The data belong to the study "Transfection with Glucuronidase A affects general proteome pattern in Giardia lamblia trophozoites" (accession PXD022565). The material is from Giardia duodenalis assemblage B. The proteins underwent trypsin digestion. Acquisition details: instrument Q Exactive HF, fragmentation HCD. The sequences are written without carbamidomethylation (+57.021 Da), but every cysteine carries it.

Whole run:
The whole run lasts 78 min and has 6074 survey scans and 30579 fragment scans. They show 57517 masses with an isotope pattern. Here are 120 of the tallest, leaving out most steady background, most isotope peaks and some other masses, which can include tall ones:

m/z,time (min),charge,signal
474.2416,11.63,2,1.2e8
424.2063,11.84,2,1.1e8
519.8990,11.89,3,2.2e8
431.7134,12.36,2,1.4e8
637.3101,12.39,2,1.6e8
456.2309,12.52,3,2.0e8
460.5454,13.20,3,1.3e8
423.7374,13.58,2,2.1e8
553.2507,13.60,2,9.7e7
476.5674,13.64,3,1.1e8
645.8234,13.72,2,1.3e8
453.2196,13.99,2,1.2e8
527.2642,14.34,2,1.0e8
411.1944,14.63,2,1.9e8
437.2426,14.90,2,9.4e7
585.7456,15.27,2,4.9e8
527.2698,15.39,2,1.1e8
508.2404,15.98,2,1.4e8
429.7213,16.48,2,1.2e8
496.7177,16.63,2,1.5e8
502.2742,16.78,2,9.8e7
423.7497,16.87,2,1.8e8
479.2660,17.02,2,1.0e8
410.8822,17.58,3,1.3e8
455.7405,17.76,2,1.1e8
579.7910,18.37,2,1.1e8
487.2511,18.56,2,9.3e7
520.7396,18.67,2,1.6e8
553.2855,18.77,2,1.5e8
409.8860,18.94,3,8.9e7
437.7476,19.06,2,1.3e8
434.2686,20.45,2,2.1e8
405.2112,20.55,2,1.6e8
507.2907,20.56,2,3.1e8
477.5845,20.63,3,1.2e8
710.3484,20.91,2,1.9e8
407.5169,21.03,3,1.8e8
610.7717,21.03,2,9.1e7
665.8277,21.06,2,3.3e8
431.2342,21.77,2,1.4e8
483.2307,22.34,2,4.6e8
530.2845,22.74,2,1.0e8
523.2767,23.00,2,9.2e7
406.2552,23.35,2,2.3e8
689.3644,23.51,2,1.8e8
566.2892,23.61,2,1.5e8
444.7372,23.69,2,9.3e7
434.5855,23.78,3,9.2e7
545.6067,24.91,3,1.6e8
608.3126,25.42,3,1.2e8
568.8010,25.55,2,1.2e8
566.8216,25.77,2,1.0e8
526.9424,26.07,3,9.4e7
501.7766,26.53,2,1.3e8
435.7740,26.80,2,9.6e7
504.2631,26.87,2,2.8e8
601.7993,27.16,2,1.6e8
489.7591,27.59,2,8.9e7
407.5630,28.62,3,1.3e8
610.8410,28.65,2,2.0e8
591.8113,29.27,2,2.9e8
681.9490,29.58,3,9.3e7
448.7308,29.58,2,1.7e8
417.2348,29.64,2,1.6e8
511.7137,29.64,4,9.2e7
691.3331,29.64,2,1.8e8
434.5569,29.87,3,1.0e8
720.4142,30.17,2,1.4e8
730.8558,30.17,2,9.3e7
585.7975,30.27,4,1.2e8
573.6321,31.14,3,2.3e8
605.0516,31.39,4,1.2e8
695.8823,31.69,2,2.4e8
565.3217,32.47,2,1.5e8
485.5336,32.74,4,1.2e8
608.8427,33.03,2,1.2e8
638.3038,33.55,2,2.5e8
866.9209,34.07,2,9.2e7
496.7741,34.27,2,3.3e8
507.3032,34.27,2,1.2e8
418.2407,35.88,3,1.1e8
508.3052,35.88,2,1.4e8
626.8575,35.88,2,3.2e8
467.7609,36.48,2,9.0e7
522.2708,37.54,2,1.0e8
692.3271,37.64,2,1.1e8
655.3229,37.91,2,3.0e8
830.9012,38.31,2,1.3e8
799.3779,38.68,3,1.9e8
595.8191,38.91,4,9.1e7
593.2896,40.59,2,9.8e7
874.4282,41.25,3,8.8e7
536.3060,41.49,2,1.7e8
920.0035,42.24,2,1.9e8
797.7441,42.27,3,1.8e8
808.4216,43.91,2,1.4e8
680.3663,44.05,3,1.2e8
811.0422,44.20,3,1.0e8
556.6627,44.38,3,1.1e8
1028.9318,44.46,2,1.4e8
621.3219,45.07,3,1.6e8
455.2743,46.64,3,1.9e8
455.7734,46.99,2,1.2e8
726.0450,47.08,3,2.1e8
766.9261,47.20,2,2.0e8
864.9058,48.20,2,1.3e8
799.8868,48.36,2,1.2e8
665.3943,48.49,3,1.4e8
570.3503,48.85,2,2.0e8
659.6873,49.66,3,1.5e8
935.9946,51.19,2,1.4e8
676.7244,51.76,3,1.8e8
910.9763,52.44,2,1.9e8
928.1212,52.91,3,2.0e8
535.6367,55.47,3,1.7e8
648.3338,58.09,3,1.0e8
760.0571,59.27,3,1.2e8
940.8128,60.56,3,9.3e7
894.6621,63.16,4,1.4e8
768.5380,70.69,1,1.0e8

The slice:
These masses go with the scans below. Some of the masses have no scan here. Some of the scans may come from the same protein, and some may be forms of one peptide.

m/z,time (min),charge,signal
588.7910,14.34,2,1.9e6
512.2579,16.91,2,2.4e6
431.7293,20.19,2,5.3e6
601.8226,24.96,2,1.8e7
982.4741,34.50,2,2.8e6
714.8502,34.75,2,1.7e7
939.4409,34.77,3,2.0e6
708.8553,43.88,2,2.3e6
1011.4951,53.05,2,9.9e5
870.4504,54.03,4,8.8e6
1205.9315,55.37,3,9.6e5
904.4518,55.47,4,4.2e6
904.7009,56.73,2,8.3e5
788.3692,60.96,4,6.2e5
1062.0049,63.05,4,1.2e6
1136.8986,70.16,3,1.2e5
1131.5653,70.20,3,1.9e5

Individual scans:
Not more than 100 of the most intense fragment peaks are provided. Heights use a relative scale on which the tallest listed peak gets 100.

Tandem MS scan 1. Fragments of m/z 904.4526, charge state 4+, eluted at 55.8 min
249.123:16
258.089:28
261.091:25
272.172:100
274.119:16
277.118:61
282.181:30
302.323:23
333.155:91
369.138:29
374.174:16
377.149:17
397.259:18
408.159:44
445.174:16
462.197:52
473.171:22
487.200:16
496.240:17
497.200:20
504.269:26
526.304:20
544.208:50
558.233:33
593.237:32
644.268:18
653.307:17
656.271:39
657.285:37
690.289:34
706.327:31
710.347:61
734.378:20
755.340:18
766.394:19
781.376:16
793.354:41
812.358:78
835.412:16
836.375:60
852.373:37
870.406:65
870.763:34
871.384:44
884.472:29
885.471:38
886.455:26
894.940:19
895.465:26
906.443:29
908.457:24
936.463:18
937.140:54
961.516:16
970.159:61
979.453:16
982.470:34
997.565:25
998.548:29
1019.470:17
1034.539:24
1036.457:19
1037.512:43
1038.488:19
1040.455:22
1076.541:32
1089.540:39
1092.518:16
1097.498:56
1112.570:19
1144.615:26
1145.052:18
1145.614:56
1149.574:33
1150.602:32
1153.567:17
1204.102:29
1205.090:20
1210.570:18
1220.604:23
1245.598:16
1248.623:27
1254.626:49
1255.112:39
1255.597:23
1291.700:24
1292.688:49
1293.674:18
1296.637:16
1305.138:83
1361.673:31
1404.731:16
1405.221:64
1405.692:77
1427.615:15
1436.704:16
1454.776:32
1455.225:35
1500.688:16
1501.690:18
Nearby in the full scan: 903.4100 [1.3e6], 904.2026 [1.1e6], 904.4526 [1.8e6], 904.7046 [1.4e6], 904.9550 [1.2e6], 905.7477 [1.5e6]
Hits: {"NAFEMIVSITTTQTTADKEGNIVDKISSDDLEK isolated at M+1": "99%"}
Identified fragments: b3 333.16, y24²⁺ 1305.14, y26²⁺ 1405.22, b27³⁺ 970.16, y26³⁺ 937.14, b4 462.20, y23²⁺ 1254.63, int FEM 408.16, b29³⁺ 1037.51, y7 793.35, y20²⁺ 1089.54, y10 1149.57, b5 593.24, y25²⁺ 1361.67, b6 706.33, y8 906.44, y22²⁺ 1204.10, y11 1248.62, y16²⁺ 895.47, y16-H2O²⁺ 886.46, y4 504.27, y9 1034.54, y21-NH3²⁺ 1145.05, y21²⁺ 1153.57, int EMI 374.17, b4-NH3 445.17, b13 1436.70, y23-H2O²⁺ 1245.60, y24-NH3²⁺ 1296.64

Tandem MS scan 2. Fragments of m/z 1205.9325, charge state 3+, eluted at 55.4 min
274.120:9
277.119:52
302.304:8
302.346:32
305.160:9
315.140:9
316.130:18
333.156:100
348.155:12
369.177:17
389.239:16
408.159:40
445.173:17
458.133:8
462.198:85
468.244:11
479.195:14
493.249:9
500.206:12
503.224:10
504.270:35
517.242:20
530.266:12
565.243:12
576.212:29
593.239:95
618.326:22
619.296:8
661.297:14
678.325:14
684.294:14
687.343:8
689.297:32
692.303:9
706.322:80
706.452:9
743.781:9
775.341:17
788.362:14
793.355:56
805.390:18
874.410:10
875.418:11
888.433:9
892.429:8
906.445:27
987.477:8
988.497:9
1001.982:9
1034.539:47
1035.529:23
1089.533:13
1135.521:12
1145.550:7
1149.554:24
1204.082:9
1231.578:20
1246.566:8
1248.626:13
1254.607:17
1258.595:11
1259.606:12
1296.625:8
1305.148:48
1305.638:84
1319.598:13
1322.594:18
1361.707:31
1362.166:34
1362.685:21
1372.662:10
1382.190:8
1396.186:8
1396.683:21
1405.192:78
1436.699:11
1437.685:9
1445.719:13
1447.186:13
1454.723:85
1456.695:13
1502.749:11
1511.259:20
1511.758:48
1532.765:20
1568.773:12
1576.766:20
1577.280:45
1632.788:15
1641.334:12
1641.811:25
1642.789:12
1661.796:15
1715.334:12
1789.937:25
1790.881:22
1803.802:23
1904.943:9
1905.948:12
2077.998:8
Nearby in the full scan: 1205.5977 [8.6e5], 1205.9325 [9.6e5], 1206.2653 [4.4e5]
Hits: {"NAFEMIVSITTTQTTADKEGNIVDKISSDDLEK isolated at M+2": "99%"}
Identified fragments: b3 333.16, b5 593.24, b4 462.20, b27²⁺ 1454.72, b6 706.32, y26²⁺ 1405.19, y7 793.36, int FE 277.12, y24²⁺ 1305.15, y28²⁺+i 1511.76, y9 1034.54, y29²⁺+i 1577.28, int FEM 408.16, y4 504.27, b6-NH3 689.30, y12 1361.71, b5-NH3 576.21, y8 906.45, y16 1789.94, y10 1149.55, y26-NH3²⁺ 1396.68, y29²⁺ 1576.77, y14 1532.77, y28²⁺ 1511.26, b7 805.39, b3-NH3 316.13, y7-H2O 775.34, b4-NH3 445.17, y23²⁺ 1254.61, y3 389.24, y15 1661.80, y30-NH3²⁺ 1632.79, int AFEM 479.20, a6 678.33, b7-NH3 788.36, y20²⁺ 1089.53, y11 1248.63, b27-H2O²⁺ 1445.72, int AFE 348.16, y30²⁺ 1641.33, y17+i 1905.95, a5 565.24, b8-H2O+i 875.42, b13 1436.70, y28-NH3²⁺ 1502.75, b8-H2O 874.41, y17 1904.94, y8-H2O 888.43, b3-H2O 315.14, a3 305.16, y18²⁺ 988.50, y22²⁺ 1204.08, y26-H2O²⁺ 1396.19, y24-NH3²⁺ 1296.63, y5 619.30, b8 892.43

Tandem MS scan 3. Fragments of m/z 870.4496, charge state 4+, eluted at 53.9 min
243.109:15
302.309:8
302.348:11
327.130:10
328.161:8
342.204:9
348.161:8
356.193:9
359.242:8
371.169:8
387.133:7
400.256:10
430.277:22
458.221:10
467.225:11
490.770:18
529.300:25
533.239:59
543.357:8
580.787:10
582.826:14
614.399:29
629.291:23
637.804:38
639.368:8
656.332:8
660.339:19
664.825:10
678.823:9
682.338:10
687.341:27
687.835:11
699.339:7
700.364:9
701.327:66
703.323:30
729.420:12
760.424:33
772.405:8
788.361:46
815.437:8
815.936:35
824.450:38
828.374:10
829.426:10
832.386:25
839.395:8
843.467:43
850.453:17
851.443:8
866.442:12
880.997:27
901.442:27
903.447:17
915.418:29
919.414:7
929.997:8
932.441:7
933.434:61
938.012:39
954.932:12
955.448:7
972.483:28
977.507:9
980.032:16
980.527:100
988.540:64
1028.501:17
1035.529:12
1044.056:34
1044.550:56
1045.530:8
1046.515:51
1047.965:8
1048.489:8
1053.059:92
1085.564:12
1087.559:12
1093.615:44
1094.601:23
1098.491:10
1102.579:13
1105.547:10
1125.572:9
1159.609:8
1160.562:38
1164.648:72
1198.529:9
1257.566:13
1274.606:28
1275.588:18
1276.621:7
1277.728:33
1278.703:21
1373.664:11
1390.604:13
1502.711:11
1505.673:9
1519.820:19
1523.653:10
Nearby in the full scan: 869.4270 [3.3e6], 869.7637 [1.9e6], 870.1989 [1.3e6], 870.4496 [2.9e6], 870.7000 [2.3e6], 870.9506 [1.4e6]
Hits: {"KSLAEMGDTLNNVETNLQNQIAIHNDAIAALR isolated at M+1": "90%"}
Identified fragments: y9 980.53, y19²⁺ 1053.06, y11 1164.65, y18²⁺ 988.54, b9 933.43, y19-NH3²⁺ 1044.55, b10 1046.52, y10 1093.62, y8 843.47, y17²⁺ 938.01, b11 1160.56, y15²⁺ 824.45, b12²⁺ 637.80, y15-NH3²⁺ 815.94, y19-H2O²⁺ 1044.06, y14²⁺ 760.42, y12 1277.73, y6 614.40, b9-H2O 915.42, b12 1274.61, b13²⁺ 687.34, y16²⁺ 881.00, b8 832.39, b5 529.30, b12-NH3²⁺ 629.29, y4 430.28, b6 660.34, y14 1519.82, y9²⁺ 490.77, b10-H2O 1028.50, y18-NH3²⁺ 980.03, int QN 243.11, y11²⁺ 582.83, b12-NH3 1257.57, y20²⁺ 1102.58, y7 729.42, b9²⁺ 467.23, b13 1373.66, b14 1502.71, b9-H2O²⁺ 458.22, b4 400.26, b11²⁺ 580.79, int NLQ 356.19, b13-NH3²⁺ 678.82, y21²⁺ 1159.61, y3 359.24, y15-H2O²⁺ 815.44, y5 543.36, y12²⁺ 639.37, int NNV 328.16, int QNQ 371.17, b7-H2O 699.34

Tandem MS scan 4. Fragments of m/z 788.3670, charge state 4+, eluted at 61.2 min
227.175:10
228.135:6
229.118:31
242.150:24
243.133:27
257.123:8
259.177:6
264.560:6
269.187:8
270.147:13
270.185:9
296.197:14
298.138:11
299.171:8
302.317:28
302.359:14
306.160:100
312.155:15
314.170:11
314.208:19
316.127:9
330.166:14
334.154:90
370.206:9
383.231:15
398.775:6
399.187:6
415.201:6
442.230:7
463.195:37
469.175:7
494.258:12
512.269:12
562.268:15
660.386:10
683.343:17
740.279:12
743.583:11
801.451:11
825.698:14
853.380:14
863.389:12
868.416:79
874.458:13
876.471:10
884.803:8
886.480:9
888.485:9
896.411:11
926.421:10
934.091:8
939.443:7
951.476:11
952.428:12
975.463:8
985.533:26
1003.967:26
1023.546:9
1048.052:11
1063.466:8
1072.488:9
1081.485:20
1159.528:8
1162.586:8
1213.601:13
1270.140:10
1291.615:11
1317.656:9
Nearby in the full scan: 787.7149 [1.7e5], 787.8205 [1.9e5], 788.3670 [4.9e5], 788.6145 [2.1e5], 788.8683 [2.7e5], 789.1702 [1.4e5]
Hits: no confident match

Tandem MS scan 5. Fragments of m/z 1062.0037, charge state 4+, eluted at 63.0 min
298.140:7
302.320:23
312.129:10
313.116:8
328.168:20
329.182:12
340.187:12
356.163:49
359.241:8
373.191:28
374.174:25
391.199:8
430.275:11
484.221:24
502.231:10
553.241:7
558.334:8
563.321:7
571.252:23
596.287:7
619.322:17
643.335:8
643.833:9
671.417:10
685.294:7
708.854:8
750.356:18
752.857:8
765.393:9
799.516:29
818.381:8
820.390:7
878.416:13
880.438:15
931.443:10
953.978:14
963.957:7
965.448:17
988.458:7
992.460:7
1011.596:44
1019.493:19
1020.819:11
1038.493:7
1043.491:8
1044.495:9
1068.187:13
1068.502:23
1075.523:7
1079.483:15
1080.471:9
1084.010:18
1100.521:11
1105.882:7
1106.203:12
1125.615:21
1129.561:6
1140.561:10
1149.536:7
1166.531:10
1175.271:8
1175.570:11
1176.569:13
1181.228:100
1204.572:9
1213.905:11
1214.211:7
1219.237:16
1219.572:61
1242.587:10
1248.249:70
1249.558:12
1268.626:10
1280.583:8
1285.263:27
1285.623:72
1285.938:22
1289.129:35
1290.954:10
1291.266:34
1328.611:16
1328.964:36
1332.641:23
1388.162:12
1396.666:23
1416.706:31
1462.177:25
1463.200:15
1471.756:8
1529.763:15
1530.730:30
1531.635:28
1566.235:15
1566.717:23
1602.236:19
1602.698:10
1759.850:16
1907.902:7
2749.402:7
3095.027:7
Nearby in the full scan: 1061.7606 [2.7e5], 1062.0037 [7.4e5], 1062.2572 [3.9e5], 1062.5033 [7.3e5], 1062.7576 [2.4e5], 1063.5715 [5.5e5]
Hits: {"EMLQSNPELAAHMQSPEAIEMFTELMCNPDKLQAALR isolated at M+1": "98%"}
Identified fragments: y31³⁺ 1181.23, y33³⁺ 1248.25, y32³⁺+i 1219.57, b3-H2O 356.16, y9 1011.60, y22²⁺ 1289.13, y12 1416.71, y26²⁺ 1530.73, y7 799.52, int MLQ 373.19, y25²⁺ 1462.18, b3 374.17, b4-H2O 484.22, y23²⁺ 1332.64, b5-H2O 571.25, y24²⁺ 1396.67, y10 1125.62, y17²⁺ 1019.49, y18²⁺ 1084.01, int PELAAH 619.32, y32³⁺ 1219.24, y15 1759.85, y13 1529.76, y27²⁺ 1566.24, y15²⁺ 880.44, y16²⁺ 953.98, y28³⁺ 1068.19, int LQS 329.18, int PEL 340.19, y24-NH3²⁺ 1388.16, y4 430.28, y26³⁺ 1020.82, y19²⁺ 1140.56, y11-NH3 1268.63, b11-H2O 1166.53, y34³⁺ 1290.95, y6 671.42, b4 502.23, y24³⁺ 931.44, y27³⁺ 1044.50, y13²⁺ 765.39, y11²⁺+i 643.83, y11²⁺ 643.34, y5 558.33, y12²⁺ 708.85, y3 359.24, b6-H2O 685.29, y29³⁺ 1105.88, int PEA 298.14, y10²⁺ 563.32, b33²⁺ 1907.90, y18-NH3²⁺ 1075.52

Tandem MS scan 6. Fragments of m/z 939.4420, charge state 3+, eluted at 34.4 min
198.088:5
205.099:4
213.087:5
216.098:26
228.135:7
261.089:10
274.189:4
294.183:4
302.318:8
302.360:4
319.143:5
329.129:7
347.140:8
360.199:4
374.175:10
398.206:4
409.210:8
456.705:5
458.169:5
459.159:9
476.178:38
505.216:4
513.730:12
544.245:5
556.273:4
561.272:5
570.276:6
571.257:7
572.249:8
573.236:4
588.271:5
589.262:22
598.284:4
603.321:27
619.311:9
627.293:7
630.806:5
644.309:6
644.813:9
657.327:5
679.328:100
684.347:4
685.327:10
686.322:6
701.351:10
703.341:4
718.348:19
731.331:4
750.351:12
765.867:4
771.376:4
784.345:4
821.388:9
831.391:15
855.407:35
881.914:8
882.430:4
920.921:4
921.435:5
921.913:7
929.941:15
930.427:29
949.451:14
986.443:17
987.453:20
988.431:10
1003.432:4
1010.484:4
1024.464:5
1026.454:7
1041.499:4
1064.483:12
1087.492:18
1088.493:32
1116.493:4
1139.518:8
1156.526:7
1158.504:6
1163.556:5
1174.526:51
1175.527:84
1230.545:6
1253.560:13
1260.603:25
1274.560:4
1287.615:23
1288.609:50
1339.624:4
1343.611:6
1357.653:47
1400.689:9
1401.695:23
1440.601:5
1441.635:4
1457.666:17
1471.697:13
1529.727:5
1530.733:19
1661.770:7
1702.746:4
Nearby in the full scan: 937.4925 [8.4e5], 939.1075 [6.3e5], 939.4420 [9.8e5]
Hits: {"GFPDGKEAGEQNINPPVDQAMSTAGGAR isolated at M+2": "99%"}
Identified fragments: y14²⁺ 679.33, y14 1357.65, y13 1260.60, b14 1457.67, y10 949.45, y15 1471.70, y8 750.35, y11 1064.48, b10 988.43, y7 619.31, y9 821.39, int PPVD 409.21, b13 1343.61, b12 1230.55, y13²⁺ 630.81, y12 1163.56, b20-NH3²⁺ 1024.46, b2 205.10, y4 360.20, int PDGKEA 598.28, a7 703.34, b11 1116.49, b7 731.33, int PDGK 398.21, int PPV 294.18, y14-H2O 1339.62

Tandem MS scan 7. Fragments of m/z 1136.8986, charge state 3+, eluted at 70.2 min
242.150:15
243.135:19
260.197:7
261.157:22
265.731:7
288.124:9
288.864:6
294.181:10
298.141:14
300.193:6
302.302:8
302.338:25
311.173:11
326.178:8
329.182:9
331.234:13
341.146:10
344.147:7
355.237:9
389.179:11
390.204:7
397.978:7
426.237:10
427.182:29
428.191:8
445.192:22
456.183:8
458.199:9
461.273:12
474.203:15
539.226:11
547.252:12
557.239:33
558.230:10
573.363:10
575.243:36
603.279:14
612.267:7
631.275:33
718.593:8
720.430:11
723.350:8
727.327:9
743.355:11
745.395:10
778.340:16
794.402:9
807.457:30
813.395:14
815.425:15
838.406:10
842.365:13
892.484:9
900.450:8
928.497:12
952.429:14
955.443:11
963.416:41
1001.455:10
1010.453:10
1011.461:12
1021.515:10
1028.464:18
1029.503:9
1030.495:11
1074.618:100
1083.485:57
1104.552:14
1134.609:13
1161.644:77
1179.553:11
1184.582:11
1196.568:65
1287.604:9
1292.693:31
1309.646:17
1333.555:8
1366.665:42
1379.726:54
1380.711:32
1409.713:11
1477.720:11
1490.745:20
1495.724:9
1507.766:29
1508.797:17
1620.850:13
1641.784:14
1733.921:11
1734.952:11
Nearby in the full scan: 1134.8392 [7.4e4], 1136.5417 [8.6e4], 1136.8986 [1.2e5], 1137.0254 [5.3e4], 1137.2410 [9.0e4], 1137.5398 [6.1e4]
Hits: {"ADTWTP(ox)DQLSADDIQLLQSMSPAVSFLEALK isolated at M+2": "90%", "ADTWTPDQLSADDIQLLQSM(ox)SPAVSFLEALK isolated at M+2": "5%"}
Identified fragments under the best match: y10 1074.62, y11 1161.64, y13 1379.73, b5 575.24, b5-H2O 557.24, y12 1292.69, y7 807.46, y14 1507.77, y14-NH3 1490.75, b4 474.20, y15 1620.85, y3 331.23, a5 547.25, int QLS-H2O 311.17, y16 1733.92, y6 720.43, int TWT 389.18, y14-H2O²⁺ 745.40, y5 573.36, b3 288.12, int IQL 355.24, int QLS 329.18, b4-H2O 456.18, y2 260.20, int DDI 344.15, int FLE 390.20

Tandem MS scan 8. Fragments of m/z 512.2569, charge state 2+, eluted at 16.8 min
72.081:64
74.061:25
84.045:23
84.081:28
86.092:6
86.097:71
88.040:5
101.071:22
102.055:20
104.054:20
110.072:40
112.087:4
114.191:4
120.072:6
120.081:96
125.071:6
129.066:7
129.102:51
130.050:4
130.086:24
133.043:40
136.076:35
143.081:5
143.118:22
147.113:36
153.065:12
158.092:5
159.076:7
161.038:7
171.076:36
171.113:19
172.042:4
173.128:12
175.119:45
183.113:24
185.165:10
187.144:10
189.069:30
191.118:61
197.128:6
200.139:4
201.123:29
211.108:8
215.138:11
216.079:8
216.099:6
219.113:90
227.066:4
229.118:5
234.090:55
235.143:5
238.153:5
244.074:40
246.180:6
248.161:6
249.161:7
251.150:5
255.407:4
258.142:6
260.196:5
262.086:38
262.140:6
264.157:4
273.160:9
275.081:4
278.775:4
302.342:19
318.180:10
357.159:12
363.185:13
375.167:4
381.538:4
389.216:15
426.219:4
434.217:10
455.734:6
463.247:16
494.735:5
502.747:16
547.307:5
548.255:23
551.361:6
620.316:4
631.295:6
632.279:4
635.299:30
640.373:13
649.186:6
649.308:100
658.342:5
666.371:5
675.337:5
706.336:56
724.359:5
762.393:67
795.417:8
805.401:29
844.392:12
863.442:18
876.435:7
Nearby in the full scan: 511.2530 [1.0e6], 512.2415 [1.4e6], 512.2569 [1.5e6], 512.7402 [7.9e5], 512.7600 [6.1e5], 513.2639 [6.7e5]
Hits: {"FAVAGDSQTK": "99%"}
Identified fragments: imm. F 120.08, b2 219.11, imm. V 72.08, a2 191.12, y7 706.34, y1-H2O 129.10, y1 147.11, y6 635.30, y8 805.40, imm. K-NH3 84.08, imm. T 74.06, y1-NH3 130.09, imm. Q-NH3 84.05, imm. Q 101.07, y4 463.25, b4 389.22, b3 318.18, y9 876.44, y2 248.16, imm. D 88.04
Probably mixed in: CTITNCVR, charge 2, m/z 512.24; its peaks: y1 175.12, b2 262.09, b3 375.17, y3 434.22, y5 649.31, y6 762.39, y7 863.44

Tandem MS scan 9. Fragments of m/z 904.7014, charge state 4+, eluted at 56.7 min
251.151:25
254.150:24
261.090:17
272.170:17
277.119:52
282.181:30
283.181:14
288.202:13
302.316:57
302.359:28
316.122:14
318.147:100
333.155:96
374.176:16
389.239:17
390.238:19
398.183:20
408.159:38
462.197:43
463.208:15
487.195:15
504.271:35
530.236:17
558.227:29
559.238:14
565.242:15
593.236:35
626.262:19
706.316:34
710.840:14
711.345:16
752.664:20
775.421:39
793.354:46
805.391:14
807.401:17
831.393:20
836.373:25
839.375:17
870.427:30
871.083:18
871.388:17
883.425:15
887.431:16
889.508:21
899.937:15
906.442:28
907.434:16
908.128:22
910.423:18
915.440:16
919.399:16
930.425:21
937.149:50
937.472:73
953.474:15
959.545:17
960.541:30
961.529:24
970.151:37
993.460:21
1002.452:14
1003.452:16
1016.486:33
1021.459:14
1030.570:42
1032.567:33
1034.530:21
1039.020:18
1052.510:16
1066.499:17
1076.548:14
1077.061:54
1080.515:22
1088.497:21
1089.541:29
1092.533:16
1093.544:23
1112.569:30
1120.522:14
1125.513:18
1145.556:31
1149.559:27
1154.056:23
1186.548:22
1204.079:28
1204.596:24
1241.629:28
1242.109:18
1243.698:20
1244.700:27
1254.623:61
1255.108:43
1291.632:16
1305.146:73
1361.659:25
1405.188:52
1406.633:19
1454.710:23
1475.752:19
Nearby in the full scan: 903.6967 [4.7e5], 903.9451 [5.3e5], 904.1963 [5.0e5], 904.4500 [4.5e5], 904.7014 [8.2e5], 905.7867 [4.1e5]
Hits: {"NAFEMIVSITTTQTTADKEGNIVDKISSDDLEK isolated at M+2": "98%"}
Identified fragments: b3 333.16, y24²⁺ 1305.15, y23²⁺ 1254.62, y26²⁺ 1405.19, y26³⁺ 937.15, y7 793.35, b4 462.20, int FEM 408.16, b27³⁺ 970.15, b5 593.24, y4 504.27, b6 706.32, y24³⁺ 870.43, y20²⁺ 1089.54, y8 906.44, y22²⁺ 1204.08, y10 1149.56, y25²⁺ 1361.66, b27²⁺ 1454.71, y25³⁺ 908.13, y9 1034.53, y13 1475.75, y19²⁺ 1039.02, y3 389.24, b12-NH3 1291.63, int EMI 374.18, parent-NH3⁴⁺ 899.94, a5 565.24, b7 805.39

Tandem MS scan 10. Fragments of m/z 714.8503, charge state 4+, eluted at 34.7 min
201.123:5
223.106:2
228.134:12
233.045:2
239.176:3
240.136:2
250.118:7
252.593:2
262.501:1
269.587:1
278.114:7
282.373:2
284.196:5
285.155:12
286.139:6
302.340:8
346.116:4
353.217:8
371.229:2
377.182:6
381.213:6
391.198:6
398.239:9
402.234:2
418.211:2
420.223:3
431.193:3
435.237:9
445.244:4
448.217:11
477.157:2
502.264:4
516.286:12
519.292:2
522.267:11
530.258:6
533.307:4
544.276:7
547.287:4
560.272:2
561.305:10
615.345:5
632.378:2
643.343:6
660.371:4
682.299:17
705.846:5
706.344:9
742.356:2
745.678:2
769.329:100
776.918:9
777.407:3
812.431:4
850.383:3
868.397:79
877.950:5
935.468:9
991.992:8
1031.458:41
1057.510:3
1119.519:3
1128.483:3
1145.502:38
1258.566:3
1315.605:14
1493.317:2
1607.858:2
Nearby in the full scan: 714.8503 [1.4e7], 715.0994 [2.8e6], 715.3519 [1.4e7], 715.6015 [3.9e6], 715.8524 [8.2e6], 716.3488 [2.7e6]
Hits: no peptide assigned
Some peaks fit a peptide that may have been co-isolated: IGLNYVSCSPYR, charge 2, m/z 714.85; its peaks: b3 284.20, b4 398.24, y3 435.24, y4 522.27, b5 561.31, b6 660.37, y5 682.30, y6 769.33, y7 868.40, y8 1031.46, y9 1145.50, y11 1315.61

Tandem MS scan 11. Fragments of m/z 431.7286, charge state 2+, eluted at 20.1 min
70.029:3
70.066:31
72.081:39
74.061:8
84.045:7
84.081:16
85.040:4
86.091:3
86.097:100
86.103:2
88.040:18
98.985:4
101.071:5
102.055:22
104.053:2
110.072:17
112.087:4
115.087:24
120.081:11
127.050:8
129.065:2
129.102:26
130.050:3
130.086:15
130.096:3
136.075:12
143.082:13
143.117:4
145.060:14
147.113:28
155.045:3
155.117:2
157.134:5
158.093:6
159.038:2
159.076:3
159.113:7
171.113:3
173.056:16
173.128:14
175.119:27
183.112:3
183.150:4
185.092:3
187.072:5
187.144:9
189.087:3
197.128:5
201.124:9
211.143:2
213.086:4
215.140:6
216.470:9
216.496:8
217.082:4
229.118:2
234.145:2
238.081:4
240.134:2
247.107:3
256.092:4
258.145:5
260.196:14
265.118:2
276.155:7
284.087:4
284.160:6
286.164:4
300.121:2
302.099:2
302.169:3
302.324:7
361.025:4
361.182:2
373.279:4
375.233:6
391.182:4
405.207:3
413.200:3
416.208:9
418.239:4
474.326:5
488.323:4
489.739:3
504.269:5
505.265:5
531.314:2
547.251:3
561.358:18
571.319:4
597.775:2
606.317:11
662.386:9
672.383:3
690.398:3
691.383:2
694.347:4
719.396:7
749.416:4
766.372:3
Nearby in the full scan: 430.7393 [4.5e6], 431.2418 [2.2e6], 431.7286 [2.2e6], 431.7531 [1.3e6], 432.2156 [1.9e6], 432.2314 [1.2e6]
Hits: {"DGESTLLK": "99%"}
Identified fragments: imm. L/I 86.10, y1 147.11, y1-H2O 129.10, imm. E 102.06, y5 561.36, a1 88.04, imm. K-NH3 84.08, b2 173.06, y1-NH3 130.09, y2 260.20, a2 145.06, imm. T 74.06, imm. E-H2O 84.05, int STL-H2O 284.16, y4 474.33, b3-H2O 284.09, y3 373.28, y6-H2O 672.38, y6 690.40, int STL 302.17, b2-H2O 155.05, b3 302.10

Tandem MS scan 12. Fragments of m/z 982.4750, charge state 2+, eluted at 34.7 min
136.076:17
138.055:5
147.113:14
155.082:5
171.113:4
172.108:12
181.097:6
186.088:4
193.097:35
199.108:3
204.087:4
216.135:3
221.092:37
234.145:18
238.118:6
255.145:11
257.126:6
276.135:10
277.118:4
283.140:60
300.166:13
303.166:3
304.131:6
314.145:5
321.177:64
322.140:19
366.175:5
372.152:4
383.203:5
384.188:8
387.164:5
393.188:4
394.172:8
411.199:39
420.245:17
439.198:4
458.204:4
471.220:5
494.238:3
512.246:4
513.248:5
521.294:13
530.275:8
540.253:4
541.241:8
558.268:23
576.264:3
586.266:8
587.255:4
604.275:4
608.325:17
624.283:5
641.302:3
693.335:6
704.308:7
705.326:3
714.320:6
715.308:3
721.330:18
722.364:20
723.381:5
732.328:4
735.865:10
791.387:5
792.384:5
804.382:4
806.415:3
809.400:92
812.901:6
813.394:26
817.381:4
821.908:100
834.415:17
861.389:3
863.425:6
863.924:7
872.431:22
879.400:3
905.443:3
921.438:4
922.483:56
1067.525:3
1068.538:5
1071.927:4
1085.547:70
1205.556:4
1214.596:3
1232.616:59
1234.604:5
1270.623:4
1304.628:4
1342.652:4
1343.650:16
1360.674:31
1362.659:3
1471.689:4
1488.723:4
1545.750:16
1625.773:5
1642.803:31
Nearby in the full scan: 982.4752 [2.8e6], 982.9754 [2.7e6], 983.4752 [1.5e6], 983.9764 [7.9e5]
Hits: {"GYTPGQQFYISNSTVSSK": "99%"}
Identified fragments: y15²⁺ 821.91, y8 809.40, y10 1085.55, y3 321.18, int PGQ 283.14, y11 1232.62, y9 922.48, int PGQQ 411.20, b2 221.09, a2 193.10, y12 1360.67, y15 1642.80, y15-NH3²⁺ 813.39, int PGQQF 558.27, y16²⁺ 872.43, y7 722.36, b3 322.14, int PGQQFY 721.33, y2 234.15, y4 420.25, imm. Y 136.08, y6 608.33, y14 1545.75, y12-NH3 1343.65, y1 147.11, y5 521.29, int QF 276.14, y13-H2O²⁺ 735.87, b6-H2O 586.27, int TPGQ 384.19, y16-NH3²⁺ 863.92, y15-H2O²⁺ 812.90, b7-H2O 714.32, b3-H2O 304.13, y16-H2O²⁺ 863.43, int TP-H2O 181.10, int QQ 257.13, int GQQ 314.15, int PG 155.08, y8-H2O+i 792.38, y8-H2O 791.39, b15-H2O 1625.77, y13 1488.72, y12-H2O 1342.65, b5-H2O 458.20, int GQ 186.09, b6 604.28, int TP-CO 171.11, b7 732.33, int QFY 439.20, int TP 199.11, b7-NH3 715.31, y3-H2O 303.17, b8-H2O 861.39, y2-H2O 216.14, y11-H2O 1214.60, b8 879.40

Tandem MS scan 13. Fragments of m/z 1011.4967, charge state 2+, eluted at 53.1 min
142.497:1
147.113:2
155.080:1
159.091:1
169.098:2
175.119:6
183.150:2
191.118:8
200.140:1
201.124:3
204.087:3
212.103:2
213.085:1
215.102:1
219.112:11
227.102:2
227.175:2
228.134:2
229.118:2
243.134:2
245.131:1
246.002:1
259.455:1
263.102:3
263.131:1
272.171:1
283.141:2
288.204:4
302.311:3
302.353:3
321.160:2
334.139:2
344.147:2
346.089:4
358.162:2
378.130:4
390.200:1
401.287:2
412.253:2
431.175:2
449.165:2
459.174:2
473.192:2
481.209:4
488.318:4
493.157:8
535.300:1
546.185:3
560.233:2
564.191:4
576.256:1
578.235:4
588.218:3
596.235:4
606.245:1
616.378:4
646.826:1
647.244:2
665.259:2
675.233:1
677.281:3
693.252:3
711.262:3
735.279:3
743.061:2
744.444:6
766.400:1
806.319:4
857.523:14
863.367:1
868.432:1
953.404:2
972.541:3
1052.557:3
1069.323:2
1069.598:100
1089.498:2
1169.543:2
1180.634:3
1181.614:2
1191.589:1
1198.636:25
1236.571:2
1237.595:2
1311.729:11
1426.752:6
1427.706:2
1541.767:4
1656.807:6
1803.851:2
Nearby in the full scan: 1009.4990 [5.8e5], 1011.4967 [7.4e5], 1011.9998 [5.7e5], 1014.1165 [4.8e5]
Hits: {"FAFDDDLEPDLQQSLLR": "99%"}
Identified fragments: y9 1069.60, y10 1198.64, y7 857.52, b2 219.11, y11 1311.73, a2 191.12, int FDDD 493.16, y1 175.12, y12 1426.75, y6 744.44, y14 1656.81, int FDD 378.13, y13 1541.77, y4 488.32, b4 481.21, int DDD 346.09, y5 616.38, b5 596.24, y2 288.20, y10-H2O 1180.63, int FD 263.10, b6 711.26, y8 972.54, b6-H2O 693.25, int SL 201.12, int AFD 334.14, int DL 229.12, int EP 227.10, y3 401.29, int AFDD 449.17, int DDDL 459.17, int DDL 344.15, int LE 243.13, int DLE 358.16, int LL 227.18, y10-NH3 1181.61, y9²⁺ 535.30, int PD 213.09

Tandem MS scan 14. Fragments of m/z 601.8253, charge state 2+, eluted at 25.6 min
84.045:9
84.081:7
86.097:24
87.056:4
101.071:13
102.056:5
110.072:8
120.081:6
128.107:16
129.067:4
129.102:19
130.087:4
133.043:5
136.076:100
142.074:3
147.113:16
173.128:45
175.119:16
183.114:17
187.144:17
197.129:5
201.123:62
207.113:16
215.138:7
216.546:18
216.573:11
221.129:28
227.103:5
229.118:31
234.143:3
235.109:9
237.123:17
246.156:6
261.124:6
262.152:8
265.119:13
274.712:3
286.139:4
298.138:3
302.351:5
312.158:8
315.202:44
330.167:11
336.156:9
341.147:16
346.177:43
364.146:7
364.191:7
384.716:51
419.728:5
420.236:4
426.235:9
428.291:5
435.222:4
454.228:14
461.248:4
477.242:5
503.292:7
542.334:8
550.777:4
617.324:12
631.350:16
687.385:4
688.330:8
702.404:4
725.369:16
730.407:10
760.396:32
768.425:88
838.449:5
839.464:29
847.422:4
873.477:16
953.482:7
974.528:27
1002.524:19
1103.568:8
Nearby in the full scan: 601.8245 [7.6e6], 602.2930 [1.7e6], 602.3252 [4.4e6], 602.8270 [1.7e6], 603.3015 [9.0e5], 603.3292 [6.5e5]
Hits: {"VTYAPENLPAK": "99%"}
Identified fragments: imm. Y 136.08, y7 768.43, b2 201.12, y7²⁺ 384.72, a2 173.13, y3 315.20, b3-H2O 346.18, y8 839.46, imm. L/I 86.10, y1-H2O 129.10, y9 1002.52, int TY-CO 237.12, b2-H2O 183.11, int PEN 341.15, int YA-CO 207.11, y1 147.11, int PENL 454.23, int TY 265.12, int TYA 336.16, int YA 235.11, imm. E-H2O 84.05, y5 542.33, y10 1103.57, b3 364.19, imm. K-NH3 84.08, imm. E 102.06, int PE 227.10, y4 428.29, y1-NH3 130.09, b4 435.22, imm. N 87.06, y8²⁺ 420.24, int APE 298.14
Probably mixed in: VETLEQQISR, charge 2, m/z 601.82; its peaks: y1 175.12, b2 229.12, y2 262.15, b3 330.17, y4 503.29, y5 631.35, y6 760.40, y7 873.48, y8 974.53

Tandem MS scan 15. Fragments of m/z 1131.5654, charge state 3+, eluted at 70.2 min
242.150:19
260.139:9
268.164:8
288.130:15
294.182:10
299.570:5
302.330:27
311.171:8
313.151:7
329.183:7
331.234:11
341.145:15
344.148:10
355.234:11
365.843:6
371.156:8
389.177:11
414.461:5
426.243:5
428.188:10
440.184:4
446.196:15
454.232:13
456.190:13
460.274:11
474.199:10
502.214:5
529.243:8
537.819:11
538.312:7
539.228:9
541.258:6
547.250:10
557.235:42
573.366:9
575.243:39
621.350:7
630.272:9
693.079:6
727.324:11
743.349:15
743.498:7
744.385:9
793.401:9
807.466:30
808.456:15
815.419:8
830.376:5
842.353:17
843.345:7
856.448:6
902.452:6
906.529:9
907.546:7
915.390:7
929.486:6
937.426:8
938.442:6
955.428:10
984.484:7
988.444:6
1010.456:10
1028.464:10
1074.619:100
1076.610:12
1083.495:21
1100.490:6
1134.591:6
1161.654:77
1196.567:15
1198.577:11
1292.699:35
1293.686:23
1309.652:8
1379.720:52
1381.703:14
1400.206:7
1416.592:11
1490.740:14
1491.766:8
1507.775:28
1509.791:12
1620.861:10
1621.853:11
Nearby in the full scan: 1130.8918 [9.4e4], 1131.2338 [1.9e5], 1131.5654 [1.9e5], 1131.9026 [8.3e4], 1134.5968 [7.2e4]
Hits: {"ADTWTPDQLSADDIQLLQSMSPAVSFLEALK isolated at M+2": "98%"}
Identified fragments: y10 1074.62, y11 1161.65, y13 1379.72, b5-H2O 557.24, b5 575.24, y12 1292.70, y7 807.47, y14 1507.78, y24-H2O²⁺ 1293.69, int QL 242.15, int PDQ 341.15, y14-NH3 1490.74, b4-H2O 456.19, int PDQL 454.23, y15+i 1621.85, b13 1416.59, y4 460.27, int IQL 355.23, y3 331.23, y10²⁺ 537.82, int DDI 344.15, a5 547.25, y15 1620.86, b9 1028.46, b9-H2O 1010.46, b4 474.20, y5 573.37, y8 906.53, int QLS-H2O 311.17, int PAV 268.16, b8 915.39, y26-NH3²⁺ 1400.21, int QLS 329.18, int PDQLS 541.26

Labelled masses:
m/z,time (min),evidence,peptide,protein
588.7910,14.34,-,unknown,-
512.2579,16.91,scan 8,FAVAGDSQTK,-
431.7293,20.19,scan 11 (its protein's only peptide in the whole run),DGESTLLK,Uncharacterized protein (A0A132NNV2) (rests on one peptide)
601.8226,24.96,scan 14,VTYAPENLPAK,-
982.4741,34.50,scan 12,GYTPGQQFYISNSTVSSK,-
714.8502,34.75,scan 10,unknown,-
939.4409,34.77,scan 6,GFPDGKEAGEQNINPPVDQAMSTAGGAR isolated at M+2,-
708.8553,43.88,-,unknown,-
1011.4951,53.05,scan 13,FAFDDDLEPDLQQSLLR,-
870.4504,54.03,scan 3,KSLAEMGDTLNNVETNLQNQIAIHNDAIAALR isolated at M+1,Beta-giardin (A0A132NR71)
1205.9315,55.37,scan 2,NAFEMIVSITTTQTTADKEGNIVDKISSDDLEK isolated at M+2,-
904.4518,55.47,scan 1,NAFEMIVSITTTQTTADKEGNIVDKISSDDLEK isolated at M+1,-
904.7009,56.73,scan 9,NAFEMIVSITTTQTTADKEGNIVDKISSDDLEK isolated at M+2,-
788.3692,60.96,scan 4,unknown,-
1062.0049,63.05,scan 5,EMLQSNPELAAHMQSPEAIEMFTELMCNPDKLQAALR isolated at M+1,-
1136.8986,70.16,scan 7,ADTWTP(ox)DQLSADDIQLLQSMSPAVSFLEALK isolated at M+2 (site uncertain),-
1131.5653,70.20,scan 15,ADTWTPDQLSADDIQLLQSMSPAVSFLEALK isolated at M+2,-